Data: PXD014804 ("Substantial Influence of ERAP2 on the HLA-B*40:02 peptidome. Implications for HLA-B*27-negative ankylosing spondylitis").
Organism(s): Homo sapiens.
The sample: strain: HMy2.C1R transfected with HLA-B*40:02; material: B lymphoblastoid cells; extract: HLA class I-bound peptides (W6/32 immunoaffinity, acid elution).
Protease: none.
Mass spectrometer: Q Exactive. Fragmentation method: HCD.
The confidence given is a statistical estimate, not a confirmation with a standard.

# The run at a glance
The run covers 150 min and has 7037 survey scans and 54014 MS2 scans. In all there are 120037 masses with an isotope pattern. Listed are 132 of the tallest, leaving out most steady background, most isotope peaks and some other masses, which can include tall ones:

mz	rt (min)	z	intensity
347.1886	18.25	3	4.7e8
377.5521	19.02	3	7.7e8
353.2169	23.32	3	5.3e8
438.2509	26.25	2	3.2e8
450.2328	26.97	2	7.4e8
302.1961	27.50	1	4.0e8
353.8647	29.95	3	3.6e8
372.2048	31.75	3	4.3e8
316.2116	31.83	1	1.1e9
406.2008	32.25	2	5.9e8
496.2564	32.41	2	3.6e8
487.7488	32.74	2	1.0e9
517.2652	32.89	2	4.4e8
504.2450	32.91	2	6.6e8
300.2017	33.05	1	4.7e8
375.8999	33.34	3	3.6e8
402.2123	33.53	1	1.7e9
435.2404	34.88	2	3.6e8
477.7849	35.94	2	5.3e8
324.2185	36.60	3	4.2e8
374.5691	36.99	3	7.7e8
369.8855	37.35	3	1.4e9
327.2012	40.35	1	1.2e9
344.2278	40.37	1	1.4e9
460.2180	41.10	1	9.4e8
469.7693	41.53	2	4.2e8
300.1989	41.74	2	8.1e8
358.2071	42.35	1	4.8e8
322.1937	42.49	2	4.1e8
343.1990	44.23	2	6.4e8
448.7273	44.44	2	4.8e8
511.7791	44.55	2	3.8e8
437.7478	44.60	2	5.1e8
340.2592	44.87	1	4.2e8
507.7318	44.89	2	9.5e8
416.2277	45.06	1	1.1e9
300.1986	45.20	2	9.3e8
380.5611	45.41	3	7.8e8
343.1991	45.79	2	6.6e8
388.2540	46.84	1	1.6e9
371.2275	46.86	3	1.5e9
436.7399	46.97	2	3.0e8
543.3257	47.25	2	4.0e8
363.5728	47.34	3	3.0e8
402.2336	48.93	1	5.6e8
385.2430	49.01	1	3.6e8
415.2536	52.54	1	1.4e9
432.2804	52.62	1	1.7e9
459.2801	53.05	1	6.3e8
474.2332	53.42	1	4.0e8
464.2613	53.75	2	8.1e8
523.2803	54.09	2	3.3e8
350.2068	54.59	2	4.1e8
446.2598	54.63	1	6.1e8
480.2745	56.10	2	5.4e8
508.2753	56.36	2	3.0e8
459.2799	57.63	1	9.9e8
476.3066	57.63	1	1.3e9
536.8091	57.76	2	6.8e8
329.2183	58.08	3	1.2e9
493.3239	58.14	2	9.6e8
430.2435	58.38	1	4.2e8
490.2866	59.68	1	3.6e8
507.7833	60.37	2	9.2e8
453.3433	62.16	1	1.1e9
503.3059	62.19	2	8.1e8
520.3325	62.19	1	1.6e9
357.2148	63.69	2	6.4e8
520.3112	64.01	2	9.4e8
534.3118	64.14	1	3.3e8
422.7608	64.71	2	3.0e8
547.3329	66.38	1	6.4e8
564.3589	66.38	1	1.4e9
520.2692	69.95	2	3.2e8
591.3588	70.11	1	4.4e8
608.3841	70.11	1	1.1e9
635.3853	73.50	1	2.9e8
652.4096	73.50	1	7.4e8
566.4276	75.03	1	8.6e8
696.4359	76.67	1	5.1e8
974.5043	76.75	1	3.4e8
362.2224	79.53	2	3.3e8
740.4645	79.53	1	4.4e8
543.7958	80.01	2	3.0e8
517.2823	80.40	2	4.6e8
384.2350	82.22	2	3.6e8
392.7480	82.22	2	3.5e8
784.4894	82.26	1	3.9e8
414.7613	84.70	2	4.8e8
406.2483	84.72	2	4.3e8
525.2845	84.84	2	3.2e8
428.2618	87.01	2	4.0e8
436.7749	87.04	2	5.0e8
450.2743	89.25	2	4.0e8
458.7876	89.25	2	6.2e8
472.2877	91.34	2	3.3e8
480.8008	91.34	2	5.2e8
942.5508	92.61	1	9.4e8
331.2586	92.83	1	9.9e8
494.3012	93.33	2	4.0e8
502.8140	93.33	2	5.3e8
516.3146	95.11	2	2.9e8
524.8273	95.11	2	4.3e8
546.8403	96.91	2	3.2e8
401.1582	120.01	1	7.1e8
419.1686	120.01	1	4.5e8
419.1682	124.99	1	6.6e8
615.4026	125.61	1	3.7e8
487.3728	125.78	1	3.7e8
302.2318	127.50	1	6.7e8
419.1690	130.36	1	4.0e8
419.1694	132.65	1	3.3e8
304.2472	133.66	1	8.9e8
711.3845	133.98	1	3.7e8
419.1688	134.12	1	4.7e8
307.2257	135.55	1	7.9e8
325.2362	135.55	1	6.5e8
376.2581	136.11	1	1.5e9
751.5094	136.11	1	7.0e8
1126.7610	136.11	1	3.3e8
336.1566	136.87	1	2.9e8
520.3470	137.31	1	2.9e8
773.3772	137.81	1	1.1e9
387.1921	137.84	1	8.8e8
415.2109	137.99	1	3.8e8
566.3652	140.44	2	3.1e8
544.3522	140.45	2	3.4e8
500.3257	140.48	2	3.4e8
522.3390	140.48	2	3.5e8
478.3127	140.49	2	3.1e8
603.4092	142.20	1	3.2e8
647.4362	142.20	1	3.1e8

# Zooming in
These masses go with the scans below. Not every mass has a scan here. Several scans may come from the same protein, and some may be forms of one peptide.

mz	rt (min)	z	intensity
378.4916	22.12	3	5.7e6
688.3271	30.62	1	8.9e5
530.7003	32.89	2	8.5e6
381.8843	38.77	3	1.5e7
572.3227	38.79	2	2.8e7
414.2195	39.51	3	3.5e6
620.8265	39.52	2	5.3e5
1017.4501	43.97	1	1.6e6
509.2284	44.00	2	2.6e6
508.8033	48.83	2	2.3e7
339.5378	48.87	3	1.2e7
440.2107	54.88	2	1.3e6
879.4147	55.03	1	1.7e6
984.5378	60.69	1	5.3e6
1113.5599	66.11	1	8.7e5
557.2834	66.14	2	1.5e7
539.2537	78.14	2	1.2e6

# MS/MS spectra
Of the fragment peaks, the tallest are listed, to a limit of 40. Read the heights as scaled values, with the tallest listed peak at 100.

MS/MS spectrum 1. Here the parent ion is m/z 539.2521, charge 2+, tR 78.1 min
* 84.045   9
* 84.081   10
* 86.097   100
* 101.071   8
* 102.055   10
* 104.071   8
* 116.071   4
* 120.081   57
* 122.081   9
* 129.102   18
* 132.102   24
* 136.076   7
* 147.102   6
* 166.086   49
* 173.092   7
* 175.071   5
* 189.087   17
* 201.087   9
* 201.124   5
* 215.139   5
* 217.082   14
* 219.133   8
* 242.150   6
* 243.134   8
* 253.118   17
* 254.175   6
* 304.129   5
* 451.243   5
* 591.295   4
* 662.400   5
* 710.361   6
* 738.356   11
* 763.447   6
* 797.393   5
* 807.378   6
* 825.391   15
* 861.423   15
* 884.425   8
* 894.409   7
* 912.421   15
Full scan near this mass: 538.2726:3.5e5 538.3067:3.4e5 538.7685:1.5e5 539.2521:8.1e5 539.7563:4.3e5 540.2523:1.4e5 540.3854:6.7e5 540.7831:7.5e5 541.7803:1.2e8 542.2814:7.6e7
Top hit: SEFRAFSSF
Reliability: 0.99
Annotation: 166.086 (y1), 253.118 (y2), 861.423 (y7), 217.082 (b2), 738.356 (b6), 825.391 (b7), 912.421 (b8), 807.378 (b7-H2O), 894.409 (b8-H2O), 189.087 (a2), 710.361 (a6), 797.393 (a7), 884.425 (a8), 175.071 (internal SS), 84.045 (imm(E-H2O)), 102.055 (imm(E)), 120.081 (imm(F))

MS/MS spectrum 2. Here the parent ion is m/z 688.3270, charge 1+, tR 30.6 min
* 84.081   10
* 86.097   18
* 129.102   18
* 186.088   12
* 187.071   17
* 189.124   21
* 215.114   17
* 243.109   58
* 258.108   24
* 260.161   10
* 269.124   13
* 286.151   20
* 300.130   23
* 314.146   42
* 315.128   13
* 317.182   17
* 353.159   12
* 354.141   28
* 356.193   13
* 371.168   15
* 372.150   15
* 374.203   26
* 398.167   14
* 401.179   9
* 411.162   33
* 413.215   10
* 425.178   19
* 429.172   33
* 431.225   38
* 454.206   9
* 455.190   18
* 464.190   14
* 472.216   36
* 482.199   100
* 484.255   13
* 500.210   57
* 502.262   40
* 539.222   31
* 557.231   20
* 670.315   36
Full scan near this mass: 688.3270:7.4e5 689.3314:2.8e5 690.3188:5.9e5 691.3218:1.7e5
Top hit: GEAGGGAGL
Reliability: 0.99
Annotation: 189.124 (y2), 260.161 (y3), 317.182 (y4), 374.203 (y5), 431.225 (y6), 502.262 (y7), 187.071 (b2), 258.108 (b3), 315.128 (b4), 372.150 (b5), 429.172 (b6), 500.210 (b7), 557.231 (b8), 354.141 (b5-H2O), 411.162 (b6-H2O), 482.199 (b7-H2O), 539.222 (b8-H2O), 401.179 (a6), 472.216 (a7), 670.315 (precursor-H2O), 186.088 (internal AGG), 243.109 (internal AGGG), 86.097 (imm(L/I))

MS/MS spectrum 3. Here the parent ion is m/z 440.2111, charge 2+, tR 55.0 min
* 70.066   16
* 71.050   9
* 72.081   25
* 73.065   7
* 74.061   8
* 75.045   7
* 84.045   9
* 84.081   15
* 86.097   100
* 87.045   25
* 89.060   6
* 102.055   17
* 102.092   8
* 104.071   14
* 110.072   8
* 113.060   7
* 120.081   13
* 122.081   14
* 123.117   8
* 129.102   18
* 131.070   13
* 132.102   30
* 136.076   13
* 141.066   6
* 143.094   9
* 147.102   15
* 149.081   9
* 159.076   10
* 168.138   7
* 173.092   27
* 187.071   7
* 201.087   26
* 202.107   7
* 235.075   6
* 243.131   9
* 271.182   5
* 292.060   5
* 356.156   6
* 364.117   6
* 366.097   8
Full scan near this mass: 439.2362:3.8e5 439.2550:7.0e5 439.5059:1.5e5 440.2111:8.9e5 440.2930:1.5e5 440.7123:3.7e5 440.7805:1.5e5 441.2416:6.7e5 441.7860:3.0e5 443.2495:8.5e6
Top hit: AELASM(+15.99)EL
Reliability: 0.80
Annotation: 132.102 (y1), 201.087 (b2), 243.131 (y2-H2O), 173.092 (a2), 364.117 (internal SM(+15.99)E), 84.045 (imm(E-H2O)), 86.097 (imm(L/I)), 102.055 (imm(E))

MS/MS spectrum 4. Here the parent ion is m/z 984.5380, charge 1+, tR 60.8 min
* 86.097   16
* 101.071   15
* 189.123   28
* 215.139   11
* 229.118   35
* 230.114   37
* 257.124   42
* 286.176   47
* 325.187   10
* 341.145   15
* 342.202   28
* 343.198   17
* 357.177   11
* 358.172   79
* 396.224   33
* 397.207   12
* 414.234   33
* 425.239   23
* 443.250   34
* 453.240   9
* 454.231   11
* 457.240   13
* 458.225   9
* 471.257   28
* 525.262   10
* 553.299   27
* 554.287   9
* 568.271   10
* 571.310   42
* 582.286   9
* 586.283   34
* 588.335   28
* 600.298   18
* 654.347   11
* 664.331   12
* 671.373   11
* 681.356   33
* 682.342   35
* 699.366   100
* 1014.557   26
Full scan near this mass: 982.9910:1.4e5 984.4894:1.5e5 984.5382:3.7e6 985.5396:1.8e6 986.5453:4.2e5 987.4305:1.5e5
Top hit: VEITQQPGL
Reliability: 0.99
Annotation: 189.123 (y2), 286.176 (y3), 414.234 (y4), 229.118 (b2), 342.202 (b3), 443.250 (b4), 571.310 (b5), 699.366 (b6), 396.224 (y4-H2O), 397.207 (y4-NH3), 525.262 (y5-NH3), 425.239 (b4-H2O), 553.299 (b5-H2O), 554.287 (b5-NH3), 681.356 (b6-H2O), 682.342 (b6-NH3), 671.373 (a6), 215.139 (internal IT), 230.114 (internal TQ), 257.124 (internal QQ), 325.187 (internal ITQ-H2O), 343.198 (internal ITQ), 358.172 (internal TQQ), 471.257 (internal ITQQ), 86.097 (imm(L/I)), 101.071 (imm(Q))

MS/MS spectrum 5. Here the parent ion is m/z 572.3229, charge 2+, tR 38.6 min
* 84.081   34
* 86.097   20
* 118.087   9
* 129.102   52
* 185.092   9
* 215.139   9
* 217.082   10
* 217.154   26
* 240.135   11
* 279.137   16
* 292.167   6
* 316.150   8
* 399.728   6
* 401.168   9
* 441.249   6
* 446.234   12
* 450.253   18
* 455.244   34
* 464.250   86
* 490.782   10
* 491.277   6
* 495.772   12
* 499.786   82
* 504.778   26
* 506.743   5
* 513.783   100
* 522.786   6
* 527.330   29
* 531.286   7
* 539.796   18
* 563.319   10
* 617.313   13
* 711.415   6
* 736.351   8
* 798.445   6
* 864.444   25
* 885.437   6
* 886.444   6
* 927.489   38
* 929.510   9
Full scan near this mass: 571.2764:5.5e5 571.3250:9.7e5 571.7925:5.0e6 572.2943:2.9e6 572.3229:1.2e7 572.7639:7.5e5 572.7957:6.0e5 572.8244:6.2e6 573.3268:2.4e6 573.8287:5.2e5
Top hit: REKLPSSEVV
Reliability: 0.99
Annotation: 118.087 (y1), 217.154 (y2), 617.313 (y6), 527.330 (b4), 711.415 (b6), 798.445 (b7), 399.728 (b7(2+)), 927.489 (b8), 464.250 (b8(2+)), 513.783 (b9(2+)), 455.244 (b8-H2O(2+)), 504.778 (b9-H2O(2+)), 563.319 (precursor-H2O(2+)), 185.092 (internal PS), 217.082 (internal SE), 316.150 (internal SEV), 401.168 (internal PSSE), 84.081 (imm(K-NH3)), 86.097 (imm(L/I))

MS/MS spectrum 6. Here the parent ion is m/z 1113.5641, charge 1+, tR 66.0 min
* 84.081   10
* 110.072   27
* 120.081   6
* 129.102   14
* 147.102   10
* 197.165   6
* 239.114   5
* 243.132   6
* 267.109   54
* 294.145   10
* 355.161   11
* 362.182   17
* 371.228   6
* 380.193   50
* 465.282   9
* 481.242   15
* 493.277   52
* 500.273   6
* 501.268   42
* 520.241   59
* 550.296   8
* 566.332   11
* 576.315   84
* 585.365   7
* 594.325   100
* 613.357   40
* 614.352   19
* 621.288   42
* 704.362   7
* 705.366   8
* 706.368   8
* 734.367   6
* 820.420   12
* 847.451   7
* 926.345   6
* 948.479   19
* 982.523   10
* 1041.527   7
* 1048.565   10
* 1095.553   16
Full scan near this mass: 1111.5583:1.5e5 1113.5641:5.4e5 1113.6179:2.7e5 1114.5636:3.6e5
Top hit: HEIITPEQF
Reliability: 0.90
Annotation: 294.145 (y2), 520.241 (y4), 621.288 (y5), 734.367 (y6), 847.451 (y7), 267.109 (b2), 380.193 (b3), 493.277 (b4), 594.325 (b5), 820.420 (b7), 948.479 (b8), 576.315 (b5-H2O), 239.114 (a2), 465.282 (a4), 566.332 (a5), 1095.553 (precursor-H2O), 243.132 (internal EI), 355.161 (internal PEQ), 110.072 (imm(H)), 120.081 (imm(F))

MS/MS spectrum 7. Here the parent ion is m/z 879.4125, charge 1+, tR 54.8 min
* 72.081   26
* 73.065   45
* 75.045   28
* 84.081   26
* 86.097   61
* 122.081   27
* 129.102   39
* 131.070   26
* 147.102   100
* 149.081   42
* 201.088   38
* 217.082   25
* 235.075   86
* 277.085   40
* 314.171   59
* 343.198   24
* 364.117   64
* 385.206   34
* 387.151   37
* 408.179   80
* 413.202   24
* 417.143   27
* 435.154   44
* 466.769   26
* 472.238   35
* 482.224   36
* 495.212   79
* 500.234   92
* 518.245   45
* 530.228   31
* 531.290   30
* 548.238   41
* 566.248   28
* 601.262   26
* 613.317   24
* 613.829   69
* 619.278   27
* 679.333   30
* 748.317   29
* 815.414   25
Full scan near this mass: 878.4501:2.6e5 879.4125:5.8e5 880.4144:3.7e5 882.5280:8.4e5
Top hit: AELASM(+15.99)EL
Reliability: 0.99
Annotation: 408.179 (y3), 495.212 (y4), 566.248 (y5), 679.333 (y6), 201.088 (b2), 314.171 (b3), 385.206 (b4), 472.238 (b5), 619.278 (b6), 748.317 (b7), 548.238 (y5-H2O), 601.262 (b6-H2O), 815.414 (precursor-CH4SO), 364.117 (internal SM(+15.99)E), 435.154 (internal ASM(+15.99)E), 86.097 (imm(L/I))

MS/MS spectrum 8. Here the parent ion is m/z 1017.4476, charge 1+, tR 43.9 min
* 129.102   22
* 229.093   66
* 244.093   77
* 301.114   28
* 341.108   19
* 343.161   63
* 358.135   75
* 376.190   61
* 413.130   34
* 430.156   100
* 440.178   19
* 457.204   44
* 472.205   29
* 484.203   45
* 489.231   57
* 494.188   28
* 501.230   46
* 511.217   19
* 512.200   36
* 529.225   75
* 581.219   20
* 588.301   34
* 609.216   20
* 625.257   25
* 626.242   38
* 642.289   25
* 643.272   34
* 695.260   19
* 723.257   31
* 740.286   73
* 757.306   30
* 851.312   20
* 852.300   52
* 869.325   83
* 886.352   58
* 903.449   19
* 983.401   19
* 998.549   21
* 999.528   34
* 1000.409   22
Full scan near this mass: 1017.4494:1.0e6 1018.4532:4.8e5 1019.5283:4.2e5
Top hit: GENEVNNEL
Reliability: 0.99
Annotation: 489.231 (y4), 588.301 (y5), 301.114 (b3), 430.156 (b4), 529.225 (b5), 643.272 (b6), 757.306 (b7), 886.352 (b8), 472.205 (y4-NH3), 413.130 (b4-NH3), 511.217 (b5-H2O), 512.200 (b5-NH3), 625.257 (b6-H2O), 626.242 (b6-NH3), 740.286 (b7-NH3), 869.325 (b8-NH3), 501.230 (a5), 229.093 (internal NN), 244.093 (internal EN), 343.161 (internal NEV), 358.135 (internal NNE), 457.204 (internal NEVN)

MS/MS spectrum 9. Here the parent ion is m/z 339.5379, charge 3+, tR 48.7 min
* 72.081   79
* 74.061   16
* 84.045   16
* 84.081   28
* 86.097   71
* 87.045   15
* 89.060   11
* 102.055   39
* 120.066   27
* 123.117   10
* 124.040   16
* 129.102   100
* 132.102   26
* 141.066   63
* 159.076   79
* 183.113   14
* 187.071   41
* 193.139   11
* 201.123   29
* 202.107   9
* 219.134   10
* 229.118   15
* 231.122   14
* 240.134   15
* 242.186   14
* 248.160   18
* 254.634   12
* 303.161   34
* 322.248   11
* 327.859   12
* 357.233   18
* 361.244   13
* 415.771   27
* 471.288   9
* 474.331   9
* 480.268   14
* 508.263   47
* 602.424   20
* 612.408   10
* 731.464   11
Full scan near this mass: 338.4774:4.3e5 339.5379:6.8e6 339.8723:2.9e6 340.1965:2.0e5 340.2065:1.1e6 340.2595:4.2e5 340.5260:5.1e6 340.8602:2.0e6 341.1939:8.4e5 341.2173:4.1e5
Top hit: GEVEKLLKT
Reliability: 0.99
Annotation: 120.066 (y1), 248.160 (y2), 361.244 (y3), 474.331 (y4), 602.424 (y5), 731.464 (y6), 415.771 (y7(2+)), 187.071 (b2), 102.055 (y1-H2O), 357.233 (y6-H2O(2+)), 471.288 (y8-H2O(2+)), 159.076 (a2), 201.123 (internal EV-CO), 229.118 (internal EV), 242.186 (internal KL), 72.081 (imm(V)), 74.061 (imm(T)), 84.045 (imm(E-H2O)), 84.081 (imm(K-NH3)), 86.097 (imm(L/I))

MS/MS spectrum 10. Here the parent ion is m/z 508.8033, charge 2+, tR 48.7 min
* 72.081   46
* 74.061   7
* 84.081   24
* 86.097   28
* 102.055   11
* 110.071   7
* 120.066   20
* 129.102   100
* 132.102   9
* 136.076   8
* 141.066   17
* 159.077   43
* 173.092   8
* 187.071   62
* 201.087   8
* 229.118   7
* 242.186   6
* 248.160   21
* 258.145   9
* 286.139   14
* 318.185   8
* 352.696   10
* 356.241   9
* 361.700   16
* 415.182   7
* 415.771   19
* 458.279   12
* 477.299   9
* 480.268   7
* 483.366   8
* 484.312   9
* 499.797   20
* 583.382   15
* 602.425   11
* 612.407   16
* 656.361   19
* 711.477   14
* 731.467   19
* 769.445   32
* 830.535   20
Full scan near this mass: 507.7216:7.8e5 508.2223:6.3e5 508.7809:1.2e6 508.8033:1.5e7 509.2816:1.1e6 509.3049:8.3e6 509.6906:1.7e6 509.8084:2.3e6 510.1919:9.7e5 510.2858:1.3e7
The same neutral mass as scan 9, in a different charge state and at about the same time. The peaks in common include that scan's b2, y1, y2, y5, y6 and y7(2+).
Top hit: GEVEKLLKT
Reliability: 0.99
Annotation: 120.066 (y1), 248.160 (y2), 602.425 (y5), 731.467 (y6), 830.535 (y7), 415.771 (y7(2+)), 187.071 (b2), 286.139 (b3), 415.182 (b4), 656.361 (b6), 769.445 (b7), 102.055 (y1-H2O), 159.077 (a2), 258.145 (a3), 499.797 (precursor-H2O(2+)), 229.118 (internal EV), 242.186 (internal KL), 483.366 (internal KLLK), 484.312 (internal EKLL), 72.081 (imm(V)), 74.061 (imm(T)), 84.081 (imm(K-NH3)), 86.097 (imm(L/I))

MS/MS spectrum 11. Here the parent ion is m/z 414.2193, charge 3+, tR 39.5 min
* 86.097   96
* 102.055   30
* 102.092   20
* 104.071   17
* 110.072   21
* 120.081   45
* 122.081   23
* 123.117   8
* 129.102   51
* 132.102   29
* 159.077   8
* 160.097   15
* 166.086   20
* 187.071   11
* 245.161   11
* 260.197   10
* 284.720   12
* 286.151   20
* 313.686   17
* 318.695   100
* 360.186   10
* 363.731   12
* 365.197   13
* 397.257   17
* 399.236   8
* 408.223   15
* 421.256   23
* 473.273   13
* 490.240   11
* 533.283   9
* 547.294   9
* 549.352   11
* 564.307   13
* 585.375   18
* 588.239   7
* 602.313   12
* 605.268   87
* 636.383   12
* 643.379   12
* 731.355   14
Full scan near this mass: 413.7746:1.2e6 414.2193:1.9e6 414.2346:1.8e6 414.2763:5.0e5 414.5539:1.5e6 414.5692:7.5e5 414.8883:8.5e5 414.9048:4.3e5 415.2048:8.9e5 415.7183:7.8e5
Top hit: REFGDSKRVF
Reliability: 0.99
Annotation: 166.086 (y1), 421.256 (y3), 549.352 (y4), 636.383 (y5), 318.695 (y5(2+)), 286.151 (b2), 490.240 (b4), 605.268 (b5), 588.239 (b5-NH3), 102.055 (imm(E)), 120.081 (imm(F))

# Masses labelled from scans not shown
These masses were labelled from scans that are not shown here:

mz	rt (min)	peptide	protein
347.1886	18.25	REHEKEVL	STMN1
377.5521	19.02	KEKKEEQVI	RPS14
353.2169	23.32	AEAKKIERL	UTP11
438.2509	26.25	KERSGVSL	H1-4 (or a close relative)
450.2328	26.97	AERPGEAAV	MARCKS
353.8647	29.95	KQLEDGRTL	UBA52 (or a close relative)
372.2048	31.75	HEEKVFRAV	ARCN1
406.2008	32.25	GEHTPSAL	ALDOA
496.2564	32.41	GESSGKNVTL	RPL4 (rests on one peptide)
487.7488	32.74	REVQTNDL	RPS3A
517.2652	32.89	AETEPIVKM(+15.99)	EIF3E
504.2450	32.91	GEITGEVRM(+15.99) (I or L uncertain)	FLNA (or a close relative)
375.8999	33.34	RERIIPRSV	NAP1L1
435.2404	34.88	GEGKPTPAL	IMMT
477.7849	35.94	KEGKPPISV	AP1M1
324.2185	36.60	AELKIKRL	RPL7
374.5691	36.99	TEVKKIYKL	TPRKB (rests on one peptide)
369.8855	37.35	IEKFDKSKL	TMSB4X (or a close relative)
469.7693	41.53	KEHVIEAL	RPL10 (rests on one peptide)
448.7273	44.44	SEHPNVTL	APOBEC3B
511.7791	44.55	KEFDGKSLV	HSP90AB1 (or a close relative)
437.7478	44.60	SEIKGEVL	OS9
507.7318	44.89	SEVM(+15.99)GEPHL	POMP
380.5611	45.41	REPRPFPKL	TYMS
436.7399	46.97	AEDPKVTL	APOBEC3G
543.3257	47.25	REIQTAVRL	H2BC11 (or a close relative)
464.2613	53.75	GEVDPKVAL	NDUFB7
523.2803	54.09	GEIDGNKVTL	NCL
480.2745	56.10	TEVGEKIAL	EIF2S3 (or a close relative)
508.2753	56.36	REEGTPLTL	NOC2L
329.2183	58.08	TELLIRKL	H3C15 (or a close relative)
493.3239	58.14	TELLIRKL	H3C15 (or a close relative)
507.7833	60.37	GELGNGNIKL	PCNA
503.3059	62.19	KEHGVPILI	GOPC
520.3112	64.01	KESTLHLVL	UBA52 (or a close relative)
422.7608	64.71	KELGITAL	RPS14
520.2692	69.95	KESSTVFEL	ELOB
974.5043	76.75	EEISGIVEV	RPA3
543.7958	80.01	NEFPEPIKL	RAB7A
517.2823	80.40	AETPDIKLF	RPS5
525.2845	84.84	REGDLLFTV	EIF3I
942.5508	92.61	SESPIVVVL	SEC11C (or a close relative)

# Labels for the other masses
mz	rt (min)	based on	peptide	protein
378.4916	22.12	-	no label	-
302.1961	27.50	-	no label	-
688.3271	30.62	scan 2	GEAGGGAGL	PPP1R9B
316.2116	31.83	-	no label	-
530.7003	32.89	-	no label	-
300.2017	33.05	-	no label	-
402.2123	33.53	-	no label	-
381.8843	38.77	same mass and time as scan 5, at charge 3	REKLPSSEVV	TIFA
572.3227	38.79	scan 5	REKLPSSEVV	TIFA
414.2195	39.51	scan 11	REFGDSKRVF	EIF4ENIF1
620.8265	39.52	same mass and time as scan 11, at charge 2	REFGDSKRVF	EIF4ENIF1
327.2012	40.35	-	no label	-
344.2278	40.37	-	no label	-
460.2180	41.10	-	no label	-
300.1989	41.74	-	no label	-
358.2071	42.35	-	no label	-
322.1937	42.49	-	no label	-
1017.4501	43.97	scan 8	GENEVNNEL	CYRIB
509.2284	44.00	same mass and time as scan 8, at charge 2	GENEVNNEL	CYRIB
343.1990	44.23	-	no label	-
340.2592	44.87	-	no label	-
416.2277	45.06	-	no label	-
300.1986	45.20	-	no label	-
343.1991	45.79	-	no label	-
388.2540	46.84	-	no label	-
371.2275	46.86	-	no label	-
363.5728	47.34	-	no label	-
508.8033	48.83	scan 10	GEVEKLLKT	AP1G1
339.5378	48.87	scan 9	GEVEKLLKT	AP1G1
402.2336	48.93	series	likely an ethoxylated polymer, in a series with steps of C2H4O	-
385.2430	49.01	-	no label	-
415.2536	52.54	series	likely an ethoxylated polymer, in a series with steps of C2H4O	-
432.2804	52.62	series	likely an ethoxylated polymer, in a series with steps of C2H4O	-
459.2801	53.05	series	likely an ethoxylated polymer, in a series with steps of C2H4O	-
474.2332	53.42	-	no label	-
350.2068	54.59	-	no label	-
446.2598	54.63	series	likely an ethoxylated polymer, in a series with steps of C2H4O	-
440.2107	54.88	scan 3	AELASM(+15.99)EL (uncertain)	NCOR2, if the peptide is right
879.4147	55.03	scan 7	AELASM(+15.99)EL	NCOR2
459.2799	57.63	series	likely an ethoxylated polymer, in a series with steps of C2H4O	-
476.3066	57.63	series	likely an ethoxylated polymer, in a series with steps of C2H4O	-
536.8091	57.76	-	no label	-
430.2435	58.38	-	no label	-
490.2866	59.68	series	likely an ethoxylated polymer, in a series with steps of C2H4O	-
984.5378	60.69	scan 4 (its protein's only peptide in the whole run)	VEITQQPGL	NCAPH2 (rests on one peptide)
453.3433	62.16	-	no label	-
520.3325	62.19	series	likely an ethoxylated polymer, in a series with steps of C2H4O	-
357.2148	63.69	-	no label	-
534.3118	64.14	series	likely an ethoxylated polymer, in a series with steps of C2H4O	-
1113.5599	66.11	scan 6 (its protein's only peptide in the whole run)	HEIITPEQF	PDS5A (rests on one peptide)
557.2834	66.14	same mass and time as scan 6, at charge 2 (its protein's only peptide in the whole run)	HEIITPEQF	PDS5A (rests on one peptide)
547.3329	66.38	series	likely an ethoxylated polymer, in a series with steps of C2H4O	-
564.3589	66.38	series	likely an ethoxylated polymer, in a series with steps of C2H4O	-
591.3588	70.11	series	likely an ethoxylated polymer, in a series with steps of C2H4O	-
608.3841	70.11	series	likely an ethoxylated polymer, in a series with steps of C2H4O	-
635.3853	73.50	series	likely an ethoxylated polymer, in a series with steps of C2H4O	-
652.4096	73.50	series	likely an ethoxylated polymer, in a series with steps of C2H4O	-
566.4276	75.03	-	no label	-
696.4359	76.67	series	likely an ethoxylated polymer, in a series with steps of C2H4O	-
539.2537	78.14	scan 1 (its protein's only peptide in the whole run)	SEFRAFSSF	CD58 (rests on one peptide)
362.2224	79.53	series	likely an ethoxylated polymer, in a series with steps of C2H4O	-
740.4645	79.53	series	likely an ethoxylated polymer, in a series with steps of C2H4O	-
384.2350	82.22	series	likely an ethoxylated polymer, in a series with steps of C2H4O	-
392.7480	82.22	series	likely an ethoxylated polymer, in a series with steps of C2H4O	-
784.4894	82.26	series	likely an ethoxylated polymer, in a series with steps of C2H4O	-
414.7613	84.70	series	likely an ethoxylated polymer, in a series with steps of C2H4O	-
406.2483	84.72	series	likely an ethoxylated polymer, in a series with steps of C2H4O	-
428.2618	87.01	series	likely an ethoxylated polymer, in a series with steps of C2H4O	-
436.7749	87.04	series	likely an ethoxylated polymer, in a series with steps of C2H4O	-
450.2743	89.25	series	likely an ethoxylated polymer, in a series with steps of C2H4O	-
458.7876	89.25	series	likely an ethoxylated polymer, in a series with steps of C2H4O	-
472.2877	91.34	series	likely an ethoxylated polymer, in a series with steps of C2H4O	-
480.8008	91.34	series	likely an ethoxylated polymer, in a series with steps of C2H4O	-
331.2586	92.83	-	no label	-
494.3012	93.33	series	likely an ethoxylated polymer, in a series with steps of C2H4O	-
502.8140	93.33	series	likely an ethoxylated polymer, in a series with steps of C2H4O	-
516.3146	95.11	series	likely an ethoxylated polymer, in a series with steps of C2H4O	-
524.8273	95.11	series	likely an ethoxylated polymer, in a series with steps of C2H4O	-
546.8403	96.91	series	likely an ethoxylated polymer, in a series with steps of C2H4O	-
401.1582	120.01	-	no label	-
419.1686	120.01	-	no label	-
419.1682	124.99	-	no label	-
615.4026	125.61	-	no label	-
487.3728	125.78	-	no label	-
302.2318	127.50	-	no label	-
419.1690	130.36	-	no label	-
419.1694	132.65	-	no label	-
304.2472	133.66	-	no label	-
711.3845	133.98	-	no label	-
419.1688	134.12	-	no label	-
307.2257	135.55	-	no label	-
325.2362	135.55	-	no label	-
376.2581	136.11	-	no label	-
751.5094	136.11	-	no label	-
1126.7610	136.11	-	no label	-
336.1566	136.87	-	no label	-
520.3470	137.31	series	likely an ethoxylated polymer, in a series with steps of C2H4O	-
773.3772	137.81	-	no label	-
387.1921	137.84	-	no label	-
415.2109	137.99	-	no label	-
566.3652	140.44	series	likely an ethoxylated polymer, in a series with steps of C2H4O	-
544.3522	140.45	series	likely an ethoxylated polymer, in a series with steps of C2H4O	-
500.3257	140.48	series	likely an ethoxylated polymer, in a series with steps of C2H4O	-
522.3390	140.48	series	likely an ethoxylated polymer, in a series with steps of C2H4O	-
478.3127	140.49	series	likely an ethoxylated polymer, in a series with steps of C2H4O	-
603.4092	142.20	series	likely an ethoxylated polymer, in a series with steps of C2H4O	-
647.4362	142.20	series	likely an ethoxylated polymer, in a series with steps of C2H4O	-